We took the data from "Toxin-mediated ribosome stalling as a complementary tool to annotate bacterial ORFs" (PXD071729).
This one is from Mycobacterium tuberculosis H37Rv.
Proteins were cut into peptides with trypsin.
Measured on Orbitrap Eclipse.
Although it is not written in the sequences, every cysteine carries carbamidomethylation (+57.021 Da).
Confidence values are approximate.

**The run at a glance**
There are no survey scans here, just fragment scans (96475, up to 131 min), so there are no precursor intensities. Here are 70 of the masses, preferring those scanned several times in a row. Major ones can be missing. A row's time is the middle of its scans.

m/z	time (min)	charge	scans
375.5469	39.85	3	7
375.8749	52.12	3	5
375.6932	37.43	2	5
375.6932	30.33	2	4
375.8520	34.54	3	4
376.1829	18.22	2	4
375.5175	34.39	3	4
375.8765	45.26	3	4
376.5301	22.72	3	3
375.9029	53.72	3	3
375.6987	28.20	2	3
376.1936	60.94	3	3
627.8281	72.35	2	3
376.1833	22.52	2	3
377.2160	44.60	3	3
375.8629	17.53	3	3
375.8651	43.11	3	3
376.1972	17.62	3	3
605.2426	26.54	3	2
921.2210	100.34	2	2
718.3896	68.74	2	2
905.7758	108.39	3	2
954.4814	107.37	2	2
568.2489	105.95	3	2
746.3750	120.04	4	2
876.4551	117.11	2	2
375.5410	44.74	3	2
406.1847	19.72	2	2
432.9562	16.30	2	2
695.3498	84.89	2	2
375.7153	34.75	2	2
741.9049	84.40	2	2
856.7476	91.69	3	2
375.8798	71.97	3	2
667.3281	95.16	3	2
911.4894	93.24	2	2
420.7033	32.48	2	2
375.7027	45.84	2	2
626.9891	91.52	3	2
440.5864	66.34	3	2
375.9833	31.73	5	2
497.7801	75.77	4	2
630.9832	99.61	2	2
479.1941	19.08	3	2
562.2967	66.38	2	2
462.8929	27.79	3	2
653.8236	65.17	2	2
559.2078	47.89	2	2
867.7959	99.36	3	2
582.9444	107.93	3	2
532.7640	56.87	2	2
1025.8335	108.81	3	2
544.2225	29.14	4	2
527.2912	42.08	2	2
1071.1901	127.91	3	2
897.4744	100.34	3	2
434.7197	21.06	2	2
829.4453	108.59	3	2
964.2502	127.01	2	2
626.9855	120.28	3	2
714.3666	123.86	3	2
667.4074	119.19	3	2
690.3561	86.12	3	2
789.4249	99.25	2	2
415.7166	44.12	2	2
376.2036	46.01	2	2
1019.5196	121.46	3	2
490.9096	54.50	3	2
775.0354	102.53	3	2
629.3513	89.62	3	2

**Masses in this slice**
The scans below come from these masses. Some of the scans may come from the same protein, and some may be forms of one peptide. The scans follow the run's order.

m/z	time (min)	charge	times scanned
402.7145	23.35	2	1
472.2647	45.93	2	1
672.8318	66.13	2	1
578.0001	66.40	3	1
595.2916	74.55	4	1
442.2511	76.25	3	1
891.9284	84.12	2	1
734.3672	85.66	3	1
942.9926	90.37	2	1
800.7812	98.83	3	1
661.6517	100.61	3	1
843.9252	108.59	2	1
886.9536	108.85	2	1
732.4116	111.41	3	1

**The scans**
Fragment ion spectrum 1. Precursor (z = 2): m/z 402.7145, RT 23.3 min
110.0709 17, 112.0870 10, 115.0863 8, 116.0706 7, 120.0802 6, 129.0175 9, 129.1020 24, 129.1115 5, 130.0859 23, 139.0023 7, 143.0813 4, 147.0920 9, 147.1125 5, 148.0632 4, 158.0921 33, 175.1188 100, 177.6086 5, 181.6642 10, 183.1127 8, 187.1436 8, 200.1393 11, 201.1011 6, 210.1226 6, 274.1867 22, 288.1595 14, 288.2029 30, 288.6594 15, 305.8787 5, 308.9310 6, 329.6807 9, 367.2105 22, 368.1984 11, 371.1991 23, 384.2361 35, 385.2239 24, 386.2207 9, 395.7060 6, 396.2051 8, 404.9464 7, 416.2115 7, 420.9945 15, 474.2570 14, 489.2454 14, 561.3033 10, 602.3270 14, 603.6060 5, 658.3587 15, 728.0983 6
Putative IDs: no reliable match

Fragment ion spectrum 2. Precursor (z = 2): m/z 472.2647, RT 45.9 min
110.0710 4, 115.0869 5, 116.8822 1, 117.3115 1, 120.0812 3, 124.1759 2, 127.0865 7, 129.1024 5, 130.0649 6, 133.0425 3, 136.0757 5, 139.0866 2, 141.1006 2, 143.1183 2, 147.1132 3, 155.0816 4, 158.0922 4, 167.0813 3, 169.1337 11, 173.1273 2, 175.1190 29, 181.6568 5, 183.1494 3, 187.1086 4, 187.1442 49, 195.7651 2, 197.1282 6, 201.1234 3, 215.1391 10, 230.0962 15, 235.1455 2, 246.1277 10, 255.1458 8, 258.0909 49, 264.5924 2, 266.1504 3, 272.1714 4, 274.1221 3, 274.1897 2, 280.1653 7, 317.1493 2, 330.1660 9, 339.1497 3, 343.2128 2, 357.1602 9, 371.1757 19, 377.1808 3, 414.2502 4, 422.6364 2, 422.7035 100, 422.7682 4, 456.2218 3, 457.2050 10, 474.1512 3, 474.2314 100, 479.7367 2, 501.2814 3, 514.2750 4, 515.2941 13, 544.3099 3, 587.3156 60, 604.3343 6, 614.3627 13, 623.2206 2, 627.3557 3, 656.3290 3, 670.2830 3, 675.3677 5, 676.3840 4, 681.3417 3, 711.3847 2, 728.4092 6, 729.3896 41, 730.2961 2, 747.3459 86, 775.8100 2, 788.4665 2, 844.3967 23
Putative IDs:
- TLDVTAAPR 99%
Marked peaks:
- 158.0922: y1-NH3
- 175.1190: y1
- 187.1442: a2
- 197.1282: b2-H2O
- 215.1391: b2
- 255.1458: y2-NH3
- 272.1714: y2
- 330.1660: b3
- 343.2128: y3
- 414.2502: y4
- 515.2941: y5
- 614.3627: y6
- 711.3847: y7-H2O
- 729.3896: y7

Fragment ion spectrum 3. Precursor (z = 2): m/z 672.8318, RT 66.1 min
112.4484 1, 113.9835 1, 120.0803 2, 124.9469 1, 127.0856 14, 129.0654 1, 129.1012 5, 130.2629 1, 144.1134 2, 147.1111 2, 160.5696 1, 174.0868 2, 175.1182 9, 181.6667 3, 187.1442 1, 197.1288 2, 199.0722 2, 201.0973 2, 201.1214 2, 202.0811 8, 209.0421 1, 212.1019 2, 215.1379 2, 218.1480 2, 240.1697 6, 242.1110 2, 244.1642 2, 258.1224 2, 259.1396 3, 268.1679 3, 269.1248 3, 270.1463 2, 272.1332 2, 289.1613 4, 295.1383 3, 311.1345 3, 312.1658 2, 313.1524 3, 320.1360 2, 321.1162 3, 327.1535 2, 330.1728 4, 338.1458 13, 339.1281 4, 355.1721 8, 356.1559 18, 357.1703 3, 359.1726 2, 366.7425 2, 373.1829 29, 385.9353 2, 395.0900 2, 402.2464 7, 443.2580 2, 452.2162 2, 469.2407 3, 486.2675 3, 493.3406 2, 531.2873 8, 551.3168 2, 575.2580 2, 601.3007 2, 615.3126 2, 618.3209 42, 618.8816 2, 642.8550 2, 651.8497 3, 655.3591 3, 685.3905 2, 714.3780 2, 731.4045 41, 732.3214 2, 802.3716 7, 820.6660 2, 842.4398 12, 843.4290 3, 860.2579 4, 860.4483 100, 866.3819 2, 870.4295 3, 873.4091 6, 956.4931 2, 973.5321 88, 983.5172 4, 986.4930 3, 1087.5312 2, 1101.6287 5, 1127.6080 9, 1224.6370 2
Putative IDs:
- AWTLAAGSPEADR 90%
Marked peaks:
- 175.1182: y1
- 258.1224: b2
- 272.1332: y2-H2O
- 359.1726: b3
- 802.3716: y8
- 873.4091: y9
- 986.4930: y10
- 1087.5312: y11

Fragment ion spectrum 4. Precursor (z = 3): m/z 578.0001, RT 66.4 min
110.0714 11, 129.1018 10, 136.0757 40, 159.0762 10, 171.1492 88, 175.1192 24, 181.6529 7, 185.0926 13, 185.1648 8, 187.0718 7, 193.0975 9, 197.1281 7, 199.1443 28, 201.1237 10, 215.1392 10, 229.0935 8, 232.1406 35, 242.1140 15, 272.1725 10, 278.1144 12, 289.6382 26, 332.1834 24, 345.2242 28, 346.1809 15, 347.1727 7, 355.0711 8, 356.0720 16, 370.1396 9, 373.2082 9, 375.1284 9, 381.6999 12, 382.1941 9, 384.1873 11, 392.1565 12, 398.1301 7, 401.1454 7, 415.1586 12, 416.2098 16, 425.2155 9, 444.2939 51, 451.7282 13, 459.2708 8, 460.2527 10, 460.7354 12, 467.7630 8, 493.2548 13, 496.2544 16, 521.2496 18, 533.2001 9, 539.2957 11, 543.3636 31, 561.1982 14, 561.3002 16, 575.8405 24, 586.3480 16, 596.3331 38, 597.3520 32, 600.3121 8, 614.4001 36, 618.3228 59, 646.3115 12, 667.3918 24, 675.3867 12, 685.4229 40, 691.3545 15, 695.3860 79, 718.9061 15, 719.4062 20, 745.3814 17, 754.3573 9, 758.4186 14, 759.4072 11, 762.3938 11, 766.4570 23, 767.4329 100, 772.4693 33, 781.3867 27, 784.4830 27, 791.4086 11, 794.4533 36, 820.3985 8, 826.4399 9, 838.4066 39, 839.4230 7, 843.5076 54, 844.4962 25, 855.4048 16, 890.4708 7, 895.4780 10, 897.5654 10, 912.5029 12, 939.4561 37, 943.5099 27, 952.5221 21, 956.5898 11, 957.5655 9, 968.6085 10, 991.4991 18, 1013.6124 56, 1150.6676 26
Putative IDs:
- VVPSAQHGIASAAVVVAR 99%
Marked peaks:
- 110.0714: immonium H
- 171.1492: a2
- 175.1192: y1
- 199.1443: b2
- 345.2242: y3
- 384.1873: int. PSAQ
- 444.2939: y4
- 521.2496: int. PSAQH
- 543.3636: y5
- 575.8405: y12^2+
- 614.4001: y6
- 675.3867: y14^2+
- 718.9061: y15^2+
- 719.4062: y15^2+ iso1
- 758.4186: y16-H2O^2+
- 767.4329: y16^2+
- 772.4693: y8
- 843.5076: y9
- 943.5099: b10-NH3
- 956.5898: y10
- 1013.6124: y11
- 1150.6676: y12
Probably mixed in: RPLGDGVVTGYGTIDGR (3+), giving y2 232.1406, y4 460.2527, b5 539.2957, y5 561.3002, y6 618.3228, b7 695.3860, y7 781.3867, b8 794.4533, y8 838.4066, y9 939.4561, b10 952.5221

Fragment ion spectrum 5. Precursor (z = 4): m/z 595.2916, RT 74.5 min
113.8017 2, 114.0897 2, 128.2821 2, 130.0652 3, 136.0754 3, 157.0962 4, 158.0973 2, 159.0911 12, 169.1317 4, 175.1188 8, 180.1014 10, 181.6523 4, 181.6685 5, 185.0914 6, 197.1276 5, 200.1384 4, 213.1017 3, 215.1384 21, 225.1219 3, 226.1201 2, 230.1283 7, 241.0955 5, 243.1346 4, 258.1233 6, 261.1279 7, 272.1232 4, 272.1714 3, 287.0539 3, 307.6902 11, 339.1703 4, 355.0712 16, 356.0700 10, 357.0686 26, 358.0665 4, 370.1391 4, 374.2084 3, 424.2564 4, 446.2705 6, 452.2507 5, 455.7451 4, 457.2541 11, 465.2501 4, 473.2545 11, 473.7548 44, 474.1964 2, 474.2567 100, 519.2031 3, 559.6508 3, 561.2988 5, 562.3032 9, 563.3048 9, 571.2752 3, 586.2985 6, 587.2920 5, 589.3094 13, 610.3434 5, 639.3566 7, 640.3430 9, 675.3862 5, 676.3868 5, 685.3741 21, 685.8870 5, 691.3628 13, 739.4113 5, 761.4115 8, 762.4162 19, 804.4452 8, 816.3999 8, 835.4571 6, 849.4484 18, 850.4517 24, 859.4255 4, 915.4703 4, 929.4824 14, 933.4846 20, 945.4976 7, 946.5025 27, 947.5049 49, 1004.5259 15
Putative IDs: no reliable match

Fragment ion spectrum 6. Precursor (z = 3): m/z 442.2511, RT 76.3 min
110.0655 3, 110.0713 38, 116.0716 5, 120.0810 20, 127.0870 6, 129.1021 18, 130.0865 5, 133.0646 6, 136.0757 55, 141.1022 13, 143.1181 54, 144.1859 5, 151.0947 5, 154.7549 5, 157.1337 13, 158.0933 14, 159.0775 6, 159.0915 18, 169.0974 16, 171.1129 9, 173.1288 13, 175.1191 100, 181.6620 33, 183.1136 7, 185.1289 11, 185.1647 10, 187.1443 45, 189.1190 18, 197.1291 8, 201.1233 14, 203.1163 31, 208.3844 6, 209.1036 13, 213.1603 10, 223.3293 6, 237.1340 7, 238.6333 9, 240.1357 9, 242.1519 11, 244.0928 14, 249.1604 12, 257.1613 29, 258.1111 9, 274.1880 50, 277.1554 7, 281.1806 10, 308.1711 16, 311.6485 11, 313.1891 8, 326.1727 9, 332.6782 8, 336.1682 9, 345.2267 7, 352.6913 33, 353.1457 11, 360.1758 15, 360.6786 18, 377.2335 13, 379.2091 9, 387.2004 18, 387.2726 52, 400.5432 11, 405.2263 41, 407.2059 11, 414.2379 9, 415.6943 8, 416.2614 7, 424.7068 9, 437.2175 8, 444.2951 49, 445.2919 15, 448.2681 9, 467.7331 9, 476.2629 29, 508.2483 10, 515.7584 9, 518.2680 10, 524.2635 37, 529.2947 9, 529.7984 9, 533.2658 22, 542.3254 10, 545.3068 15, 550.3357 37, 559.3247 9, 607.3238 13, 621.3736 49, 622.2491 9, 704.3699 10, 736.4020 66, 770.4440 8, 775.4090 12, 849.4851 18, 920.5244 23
Putative IDs:
- PAVHALDAYLVR 90%
Marked peaks:
- 110.0713: immonium H
- 136.0757: immonium Y
- 141.1022: a2
- 143.1181: int. AV-CO
- 157.1337: int. AL-CO
- 158.0933: y1-NH3
- 169.0974: b2
- 171.1129: int. AV
- 175.1191: y1
- 185.1289: int. AL
- 185.1647: int. LV-CO
- 203.1163: b4^2+
- 209.1036: int. HA
- 213.1603: int. LV
- 237.1340: int. VH
- 238.6333: b5^2+
- 249.1604: int. YL-CO
- 257.1613: y2-NH3
- 274.1880: y2
- 277.1554: int. YL
- 308.1711: int. AVH
- 352.6913: b7^2+
- 377.2335: a4
- 379.2091: int. AVHA
- 387.2726: y3
- 405.2263: b4
- 437.2175: int. HALD
- 448.2681: a5
- 476.2629: b5
- 529.2947: y9^2+
- 529.7984: y9^2+ iso1
- 550.3357: y4
- 621.3736: y5
- 704.3699: b7
- 736.4020: y6
- 775.4090: b8
- 849.4851: y7
- 920.5244: y8

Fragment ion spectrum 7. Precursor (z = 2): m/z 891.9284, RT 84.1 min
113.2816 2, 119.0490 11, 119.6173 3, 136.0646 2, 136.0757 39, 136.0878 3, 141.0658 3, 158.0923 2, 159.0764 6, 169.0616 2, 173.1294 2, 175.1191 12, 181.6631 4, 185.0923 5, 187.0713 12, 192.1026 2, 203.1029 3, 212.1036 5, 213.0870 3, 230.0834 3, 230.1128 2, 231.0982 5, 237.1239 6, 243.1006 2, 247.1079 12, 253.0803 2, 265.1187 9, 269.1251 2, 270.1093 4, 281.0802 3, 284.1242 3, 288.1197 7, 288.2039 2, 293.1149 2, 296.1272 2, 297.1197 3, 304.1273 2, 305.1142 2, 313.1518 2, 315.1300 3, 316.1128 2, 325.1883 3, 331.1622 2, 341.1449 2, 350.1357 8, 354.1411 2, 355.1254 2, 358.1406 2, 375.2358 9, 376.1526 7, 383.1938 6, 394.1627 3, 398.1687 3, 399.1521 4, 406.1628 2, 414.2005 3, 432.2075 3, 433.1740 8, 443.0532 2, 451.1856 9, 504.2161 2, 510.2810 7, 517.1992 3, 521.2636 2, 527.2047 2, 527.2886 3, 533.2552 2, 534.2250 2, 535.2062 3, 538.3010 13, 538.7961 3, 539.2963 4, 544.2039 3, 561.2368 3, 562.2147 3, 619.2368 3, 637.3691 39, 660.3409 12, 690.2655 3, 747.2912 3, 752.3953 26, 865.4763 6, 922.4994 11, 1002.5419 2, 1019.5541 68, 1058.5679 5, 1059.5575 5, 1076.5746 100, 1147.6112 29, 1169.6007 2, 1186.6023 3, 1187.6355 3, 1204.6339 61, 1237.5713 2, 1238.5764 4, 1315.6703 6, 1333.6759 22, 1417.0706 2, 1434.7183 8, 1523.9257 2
Putative IDs: no peptide assigned
A peptide near this m/z would explain some peaks: GEYTEGAGPGIDVYSLR (2+), giving y1 175.1191, b2 187.0713, y2 288.2039, b3 350.1357, y3 375.2358, b4 451.1856, y4 538.3010, y5 637.3691, y6 752.3953, y7 865.4763, y8 922.4994, y9 1019.5541, y10 1076.5746, y11 1147.6112, y12 1204.6339, y13 1333.6759, y14 1434.7183

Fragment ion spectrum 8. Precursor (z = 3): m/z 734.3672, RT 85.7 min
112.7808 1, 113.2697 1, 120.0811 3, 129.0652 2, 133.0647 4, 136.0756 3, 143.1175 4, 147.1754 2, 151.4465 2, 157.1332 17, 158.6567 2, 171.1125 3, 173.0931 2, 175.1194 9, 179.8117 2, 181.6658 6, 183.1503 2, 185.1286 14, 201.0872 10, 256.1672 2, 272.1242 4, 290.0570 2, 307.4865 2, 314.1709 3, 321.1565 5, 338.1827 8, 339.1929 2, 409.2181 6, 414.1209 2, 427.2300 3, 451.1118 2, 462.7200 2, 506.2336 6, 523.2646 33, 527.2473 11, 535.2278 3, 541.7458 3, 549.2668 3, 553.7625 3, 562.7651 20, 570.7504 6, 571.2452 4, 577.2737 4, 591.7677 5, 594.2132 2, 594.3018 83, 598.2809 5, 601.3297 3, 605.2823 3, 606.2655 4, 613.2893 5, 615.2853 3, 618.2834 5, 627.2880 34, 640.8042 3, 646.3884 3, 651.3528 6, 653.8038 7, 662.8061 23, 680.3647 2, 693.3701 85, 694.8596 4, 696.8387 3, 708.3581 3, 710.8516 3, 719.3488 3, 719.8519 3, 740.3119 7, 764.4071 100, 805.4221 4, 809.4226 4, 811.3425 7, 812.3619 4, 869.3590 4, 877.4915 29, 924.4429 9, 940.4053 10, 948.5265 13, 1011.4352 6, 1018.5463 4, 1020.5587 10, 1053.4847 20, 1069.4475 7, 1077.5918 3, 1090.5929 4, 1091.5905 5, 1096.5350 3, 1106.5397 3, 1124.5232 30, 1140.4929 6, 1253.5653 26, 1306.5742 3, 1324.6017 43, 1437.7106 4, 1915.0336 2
Putative IDs:
- ALESIHGTDEAEALAVANAYR 99%
Marked peaks:
- 136.0756: immonium Y
- 143.1175: int. AV-CO
- 157.1332: a2
- 171.1125: int. AV
- 173.0931: int. EA-CO
- 175.1194: y1
- 185.1286: b2
- 201.0872: int. EA
- 256.1672: int. ALA
- 272.1242: int. AEA
- 314.1709: b3
- 321.1565: y2-NH3
- 338.1827: y2
- 409.2181: y3
- 462.7200: b9^2+
- 506.2336: y4-NH3
- 523.2646: y4
- 527.2473: b10^2+
- 553.7625: b11-H2O^2+
- 562.7651: b11^2+
- 577.2737: y5-NH3
- 594.3018: y5
- 618.2834: b12-H2O^2+
- 627.2880: b12^2+
- 651.3528: b6
- 653.8038: b13-H2O^2+
- 662.8061: b13^2+
- 693.3701: y6
- 696.8387: y13^2+
- 719.3488: b14^2+
- 719.8519: b14^2+ iso1
- 764.4071: y7
- 809.4226: b8
- 877.4915: y8
- 924.4429: b9
- 948.5265: y9
- 1053.4847: b10
- 1096.5350: a11
- 1124.5232: b11
- 1253.5653: b12
- 1324.6017: b13

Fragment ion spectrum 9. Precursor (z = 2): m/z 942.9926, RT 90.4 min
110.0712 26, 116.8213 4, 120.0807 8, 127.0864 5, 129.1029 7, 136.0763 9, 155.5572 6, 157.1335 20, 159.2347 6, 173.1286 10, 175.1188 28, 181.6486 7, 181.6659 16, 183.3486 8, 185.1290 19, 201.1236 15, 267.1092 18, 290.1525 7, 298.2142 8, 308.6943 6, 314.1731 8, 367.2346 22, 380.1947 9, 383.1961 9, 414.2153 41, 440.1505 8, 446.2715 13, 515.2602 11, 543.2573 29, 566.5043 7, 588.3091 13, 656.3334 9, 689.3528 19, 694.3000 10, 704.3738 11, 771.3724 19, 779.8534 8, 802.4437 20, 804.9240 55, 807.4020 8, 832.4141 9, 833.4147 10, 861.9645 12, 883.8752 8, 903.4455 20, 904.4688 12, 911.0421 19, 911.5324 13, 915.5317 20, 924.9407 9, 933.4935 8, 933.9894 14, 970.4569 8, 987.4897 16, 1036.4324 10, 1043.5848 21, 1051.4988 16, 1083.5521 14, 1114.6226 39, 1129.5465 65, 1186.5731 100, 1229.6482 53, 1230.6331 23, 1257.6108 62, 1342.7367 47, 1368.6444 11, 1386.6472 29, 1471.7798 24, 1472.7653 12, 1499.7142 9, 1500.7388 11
Putative IDs:
- YLHELDAQLLTGQIDR 99%
Marked peaks:
- 110.0712: immonium H
- 136.0763: immonium Y
- 175.1188: y1
- 380.1947: int. LHE
- 414.2153: b3
- 515.2602: a4
- 543.2573: b4
- 588.3091: y5
- 656.3334: b5
- 689.3528: y6
- 771.3724: b6
- 802.4437: y7
- 804.9240: y14^2+
- 915.5317: y8
- 933.9894: precursor-H2O^2+
- 970.4569: b8
- 1043.5848: y9
- 1083.5521: b9
- 1114.6226: y10
- 1229.6482: y11
- 1342.7367: y12
- 1471.7798: y13
Probably mixed in: ALLSLEAGPEAQEELASR (2+), giving b2 185.1290, b3 298.2142, y4 446.2715, y7 832.4141, y10 1129.5465, y11 1186.5731, y12 1257.6108, y13 1386.6472

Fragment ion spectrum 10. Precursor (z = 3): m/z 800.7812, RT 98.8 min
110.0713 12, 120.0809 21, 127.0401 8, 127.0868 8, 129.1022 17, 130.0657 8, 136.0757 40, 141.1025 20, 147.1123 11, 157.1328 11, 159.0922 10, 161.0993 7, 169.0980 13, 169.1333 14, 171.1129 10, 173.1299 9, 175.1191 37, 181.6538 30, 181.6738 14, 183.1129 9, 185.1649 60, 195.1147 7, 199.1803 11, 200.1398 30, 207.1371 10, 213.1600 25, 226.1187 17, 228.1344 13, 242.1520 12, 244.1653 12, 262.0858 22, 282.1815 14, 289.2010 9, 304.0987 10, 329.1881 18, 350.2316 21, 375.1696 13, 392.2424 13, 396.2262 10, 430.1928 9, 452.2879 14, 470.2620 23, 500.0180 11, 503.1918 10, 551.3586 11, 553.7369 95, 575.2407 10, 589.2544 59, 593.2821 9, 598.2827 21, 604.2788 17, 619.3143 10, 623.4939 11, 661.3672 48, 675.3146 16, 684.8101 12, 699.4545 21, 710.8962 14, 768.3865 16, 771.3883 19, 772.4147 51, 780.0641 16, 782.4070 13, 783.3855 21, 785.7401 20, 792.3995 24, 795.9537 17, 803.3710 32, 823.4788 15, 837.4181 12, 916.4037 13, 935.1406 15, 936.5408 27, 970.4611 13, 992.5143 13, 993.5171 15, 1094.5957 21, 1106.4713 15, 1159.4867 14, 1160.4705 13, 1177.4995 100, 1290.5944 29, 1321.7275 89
Putative IDs:
- VLGGSDPALVAVPTQHESLLGALR 90%
Marked peaks:
- 110.0713: immonium H
- 175.1191: y1
- 185.1649: a2
- 213.1600: b2
- 228.1344: int. LGG
- 242.1520: int. LGA
- 282.1815: int. PAL
- 396.2262: b5-H2O
- 452.2879: int. PALVA
- 551.3586: int. PALVAV
- 661.3672: y12^2+
- 710.8962: y13^2+
- 795.9537: y15^2+
- 936.5408: y18^2+
- 1094.5957: y22^2+
- 1321.7275: y12

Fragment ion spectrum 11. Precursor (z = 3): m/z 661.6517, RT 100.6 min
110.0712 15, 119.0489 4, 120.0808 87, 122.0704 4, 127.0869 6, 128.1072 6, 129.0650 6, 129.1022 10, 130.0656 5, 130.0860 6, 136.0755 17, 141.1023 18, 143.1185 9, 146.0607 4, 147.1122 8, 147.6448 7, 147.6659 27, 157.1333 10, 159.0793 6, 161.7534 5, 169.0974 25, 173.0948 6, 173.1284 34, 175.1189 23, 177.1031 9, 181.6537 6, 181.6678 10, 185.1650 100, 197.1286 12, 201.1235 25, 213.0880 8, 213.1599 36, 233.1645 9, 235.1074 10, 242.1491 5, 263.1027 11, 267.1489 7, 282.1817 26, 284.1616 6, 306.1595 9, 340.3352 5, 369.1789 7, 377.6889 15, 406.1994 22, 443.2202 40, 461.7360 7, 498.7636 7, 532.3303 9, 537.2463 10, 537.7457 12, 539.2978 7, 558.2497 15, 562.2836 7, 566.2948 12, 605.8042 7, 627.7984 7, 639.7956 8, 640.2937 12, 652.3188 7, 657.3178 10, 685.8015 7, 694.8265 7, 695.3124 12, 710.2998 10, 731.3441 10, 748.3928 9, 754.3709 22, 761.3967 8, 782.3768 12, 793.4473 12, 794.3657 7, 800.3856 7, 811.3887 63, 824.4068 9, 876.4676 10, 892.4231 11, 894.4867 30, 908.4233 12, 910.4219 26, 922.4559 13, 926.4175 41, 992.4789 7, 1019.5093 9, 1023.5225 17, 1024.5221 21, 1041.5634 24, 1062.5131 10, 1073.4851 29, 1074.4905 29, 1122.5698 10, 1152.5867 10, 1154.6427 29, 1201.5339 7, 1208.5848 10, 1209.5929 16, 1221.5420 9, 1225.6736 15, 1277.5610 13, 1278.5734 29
Putative IDs: none found
A peptide near this m/z would explain some peaks: IVTVDLHTDQIQGFFDGPVDHMR (4+), giving y1 175.1189, b2 213.1599, y2 306.1595, y3 443.2202, y5 657.3178, y6 754.3709, y7 811.3887, y8 926.4175, y9 1073.4851

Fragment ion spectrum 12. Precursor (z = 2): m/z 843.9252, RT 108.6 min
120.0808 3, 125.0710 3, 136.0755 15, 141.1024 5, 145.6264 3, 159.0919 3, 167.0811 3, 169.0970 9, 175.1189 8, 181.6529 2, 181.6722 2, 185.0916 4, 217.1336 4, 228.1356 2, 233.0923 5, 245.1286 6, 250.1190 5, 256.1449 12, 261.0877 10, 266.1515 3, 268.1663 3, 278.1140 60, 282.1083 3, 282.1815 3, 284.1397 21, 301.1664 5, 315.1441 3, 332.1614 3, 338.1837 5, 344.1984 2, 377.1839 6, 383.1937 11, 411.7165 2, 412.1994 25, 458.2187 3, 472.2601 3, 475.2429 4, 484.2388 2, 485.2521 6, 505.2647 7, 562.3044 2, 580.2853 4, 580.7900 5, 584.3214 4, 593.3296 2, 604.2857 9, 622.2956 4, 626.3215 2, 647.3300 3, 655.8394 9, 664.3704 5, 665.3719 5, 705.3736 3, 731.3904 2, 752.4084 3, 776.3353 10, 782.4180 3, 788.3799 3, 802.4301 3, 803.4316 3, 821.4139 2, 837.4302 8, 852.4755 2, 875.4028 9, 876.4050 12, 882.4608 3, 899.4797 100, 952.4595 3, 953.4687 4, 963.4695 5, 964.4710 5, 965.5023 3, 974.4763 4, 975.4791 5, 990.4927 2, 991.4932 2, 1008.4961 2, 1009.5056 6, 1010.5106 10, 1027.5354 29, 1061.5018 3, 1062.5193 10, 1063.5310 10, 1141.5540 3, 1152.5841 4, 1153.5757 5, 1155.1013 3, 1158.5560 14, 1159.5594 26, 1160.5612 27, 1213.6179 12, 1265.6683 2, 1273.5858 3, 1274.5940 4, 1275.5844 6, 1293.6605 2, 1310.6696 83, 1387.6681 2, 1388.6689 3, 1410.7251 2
Putative IDs:
- YNVPWQPAFVFYR 99%
Marked peaks:
- 120.0808: immonium F
- 136.0755: immonium Y
- 141.1024: int. PA-CO
- 159.0919: immonium W
- 169.0970: int. PA
- 175.1189: y1
- 250.1190: a2
- 256.1449: int. PW-CO
- 261.0877: b2-NH3
- 278.1140: b2
- 284.1397: int. PW
- 315.1441: int. WQ
- 338.1837: y2
- 377.1839: b3
- 412.1994: int. PWQ
- 485.2521: y3
- 562.3044: int. PAFVF
- 580.2853: int. PWQPA
- 584.3214: y4
- 647.3300: y10-NH3^2+
- 655.8394: y10^2+
- 705.3736: y11^2+
- 731.3904: y5
- 788.3799: b6
- 802.4301: y6
- 803.4316: y6 iso1
- 882.4608: y7-NH3
- 899.4797: y7
- 1010.5106: y8-NH3
- 1027.5354: y8
- 1213.6179: y9
- 1310.6696: y10
Probably mixed in: AAAHPSSPPFVPFVQLCPSLLSIDGPQHTAAR (4+), giving b7 622.2956, y8 837.4302, y9 952.4595, b10 963.4695, y11 1152.5841, y12 1265.6683

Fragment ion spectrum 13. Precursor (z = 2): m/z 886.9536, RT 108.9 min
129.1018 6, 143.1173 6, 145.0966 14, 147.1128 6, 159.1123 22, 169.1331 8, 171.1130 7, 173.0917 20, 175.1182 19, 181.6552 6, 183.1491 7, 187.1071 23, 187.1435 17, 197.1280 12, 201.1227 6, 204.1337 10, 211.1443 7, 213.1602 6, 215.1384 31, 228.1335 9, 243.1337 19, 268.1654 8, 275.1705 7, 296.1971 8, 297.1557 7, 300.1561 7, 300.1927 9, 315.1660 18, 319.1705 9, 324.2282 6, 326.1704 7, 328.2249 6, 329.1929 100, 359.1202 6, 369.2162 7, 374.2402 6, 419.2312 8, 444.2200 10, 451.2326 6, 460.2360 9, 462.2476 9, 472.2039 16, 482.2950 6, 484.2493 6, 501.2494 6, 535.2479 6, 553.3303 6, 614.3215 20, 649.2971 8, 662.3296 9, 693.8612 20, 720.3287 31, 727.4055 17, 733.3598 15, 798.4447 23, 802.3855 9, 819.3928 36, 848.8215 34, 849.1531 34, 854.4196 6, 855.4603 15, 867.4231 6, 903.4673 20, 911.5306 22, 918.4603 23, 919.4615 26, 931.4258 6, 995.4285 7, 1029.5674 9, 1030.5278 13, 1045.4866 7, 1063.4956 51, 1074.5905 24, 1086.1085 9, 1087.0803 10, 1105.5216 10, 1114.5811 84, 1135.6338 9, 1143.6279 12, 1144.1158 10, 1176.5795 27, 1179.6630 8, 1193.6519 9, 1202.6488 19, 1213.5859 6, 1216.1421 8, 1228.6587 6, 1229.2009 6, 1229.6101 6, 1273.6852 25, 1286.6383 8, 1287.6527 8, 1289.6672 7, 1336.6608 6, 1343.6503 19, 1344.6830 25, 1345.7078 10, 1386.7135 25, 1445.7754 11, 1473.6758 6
Putative IDs:
- TAVDPLLCGIAAEWTR 99%
Marked peaks:
- 145.0966: a2
- 173.0917: b2
- 175.1182: y1
- 462.2476: y3
- 662.3296: y5
- 693.8612: y12^2+
- 733.3598: y6
- 903.4673: y8
- 1045.4866: y9-H2O
- 1063.4956: y9
- 1176.5795: y10
- 1289.6672: y11
- 1386.7135: y12
Probably mixed in: TLITAAQYLALGIDPGR (2+), giving b2 215.1384, b3 328.2249, y3 329.1929, y4 444.2200, y6 614.3215, y7 727.4055, y8 798.4447, y9 911.5306, y10 1074.5905, y11 1202.6488, y12 1273.6852, y14 1445.7754

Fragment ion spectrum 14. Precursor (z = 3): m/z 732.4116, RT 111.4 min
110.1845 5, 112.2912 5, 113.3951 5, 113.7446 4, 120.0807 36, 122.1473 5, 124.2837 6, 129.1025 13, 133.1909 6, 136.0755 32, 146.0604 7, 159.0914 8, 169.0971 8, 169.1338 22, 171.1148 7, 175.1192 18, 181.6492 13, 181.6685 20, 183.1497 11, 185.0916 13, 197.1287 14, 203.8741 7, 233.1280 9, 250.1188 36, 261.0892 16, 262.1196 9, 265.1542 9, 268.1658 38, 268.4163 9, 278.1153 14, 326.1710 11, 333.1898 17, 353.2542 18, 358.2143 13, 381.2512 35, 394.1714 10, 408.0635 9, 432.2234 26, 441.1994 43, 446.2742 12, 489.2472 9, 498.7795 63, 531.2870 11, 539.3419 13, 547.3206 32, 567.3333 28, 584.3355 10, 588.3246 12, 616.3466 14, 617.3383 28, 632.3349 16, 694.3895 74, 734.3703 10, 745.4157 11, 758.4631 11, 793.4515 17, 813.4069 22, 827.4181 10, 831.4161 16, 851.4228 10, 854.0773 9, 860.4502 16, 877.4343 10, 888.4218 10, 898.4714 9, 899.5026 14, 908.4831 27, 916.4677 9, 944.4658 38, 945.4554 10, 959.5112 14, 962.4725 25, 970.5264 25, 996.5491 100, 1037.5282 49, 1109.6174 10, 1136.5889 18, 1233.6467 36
Putative IDs:
- FNQILAGLSAAIPPNASLLER 90%
Marked peaks:
- 120.0807: immonium F
- 175.1192: y1
- 262.1196: b2
- 498.7795: y9^2+
- 616.3466: b5
- 899.5026: y8
- 996.5491: y9

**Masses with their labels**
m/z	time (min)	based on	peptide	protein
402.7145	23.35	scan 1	no label	-
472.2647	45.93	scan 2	TLDVTAAPR	menE
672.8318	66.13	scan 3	AWTLAAGSPEADR	Uncharacterized protein (I6Y469)
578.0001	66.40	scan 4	VVPSAQHGIASAAVVVAR	Rv1410c
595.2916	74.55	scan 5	no label	-
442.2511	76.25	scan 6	PAVHALDAYLVR	-
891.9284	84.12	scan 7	no label	-
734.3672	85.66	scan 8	ALESIHGTDEAEALAVANAYR	mazE6
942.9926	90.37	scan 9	YLHELDAQLLTGQIDR	mazE6
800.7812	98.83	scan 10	VLGGSDPALVAVPTQHESLLGALR	menE
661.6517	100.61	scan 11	no label	-
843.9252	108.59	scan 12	YNVPWQPAFVFYR	mpt53
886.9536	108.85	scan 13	TAVDPLLCGIAAEWTR	Uncharacterized protein (I6Y469)
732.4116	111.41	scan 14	FNQILAGLSAAIPPNASLLER	Rv1410c

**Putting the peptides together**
- Scans 2 and 10: 2 peptides of Probable 2-succinylbenzoate--CoA ligase (menE, P9WQ39). These scans cover residues 22-45 and 344-352 of its 383 residues.
- Scans 3 and 13: 2 peptides of Uncharacterized protein (Rv3647c, I6Y469). These scans cover residues 76-91 and 110-122 of its 192 residues.
- Scans 4 and 14: 2 peptides of Triacylglyceride transporter Rv1410c (Rv1410c, P9WJY3). These scans cover residues 400-417 and 436-456 of its 518 residues.
- Scans 8 and 9: 2 peptides of Antitoxin MazE6 (mazE6, P9WJ87). These scans cover residues 37-73 of its 82 residues.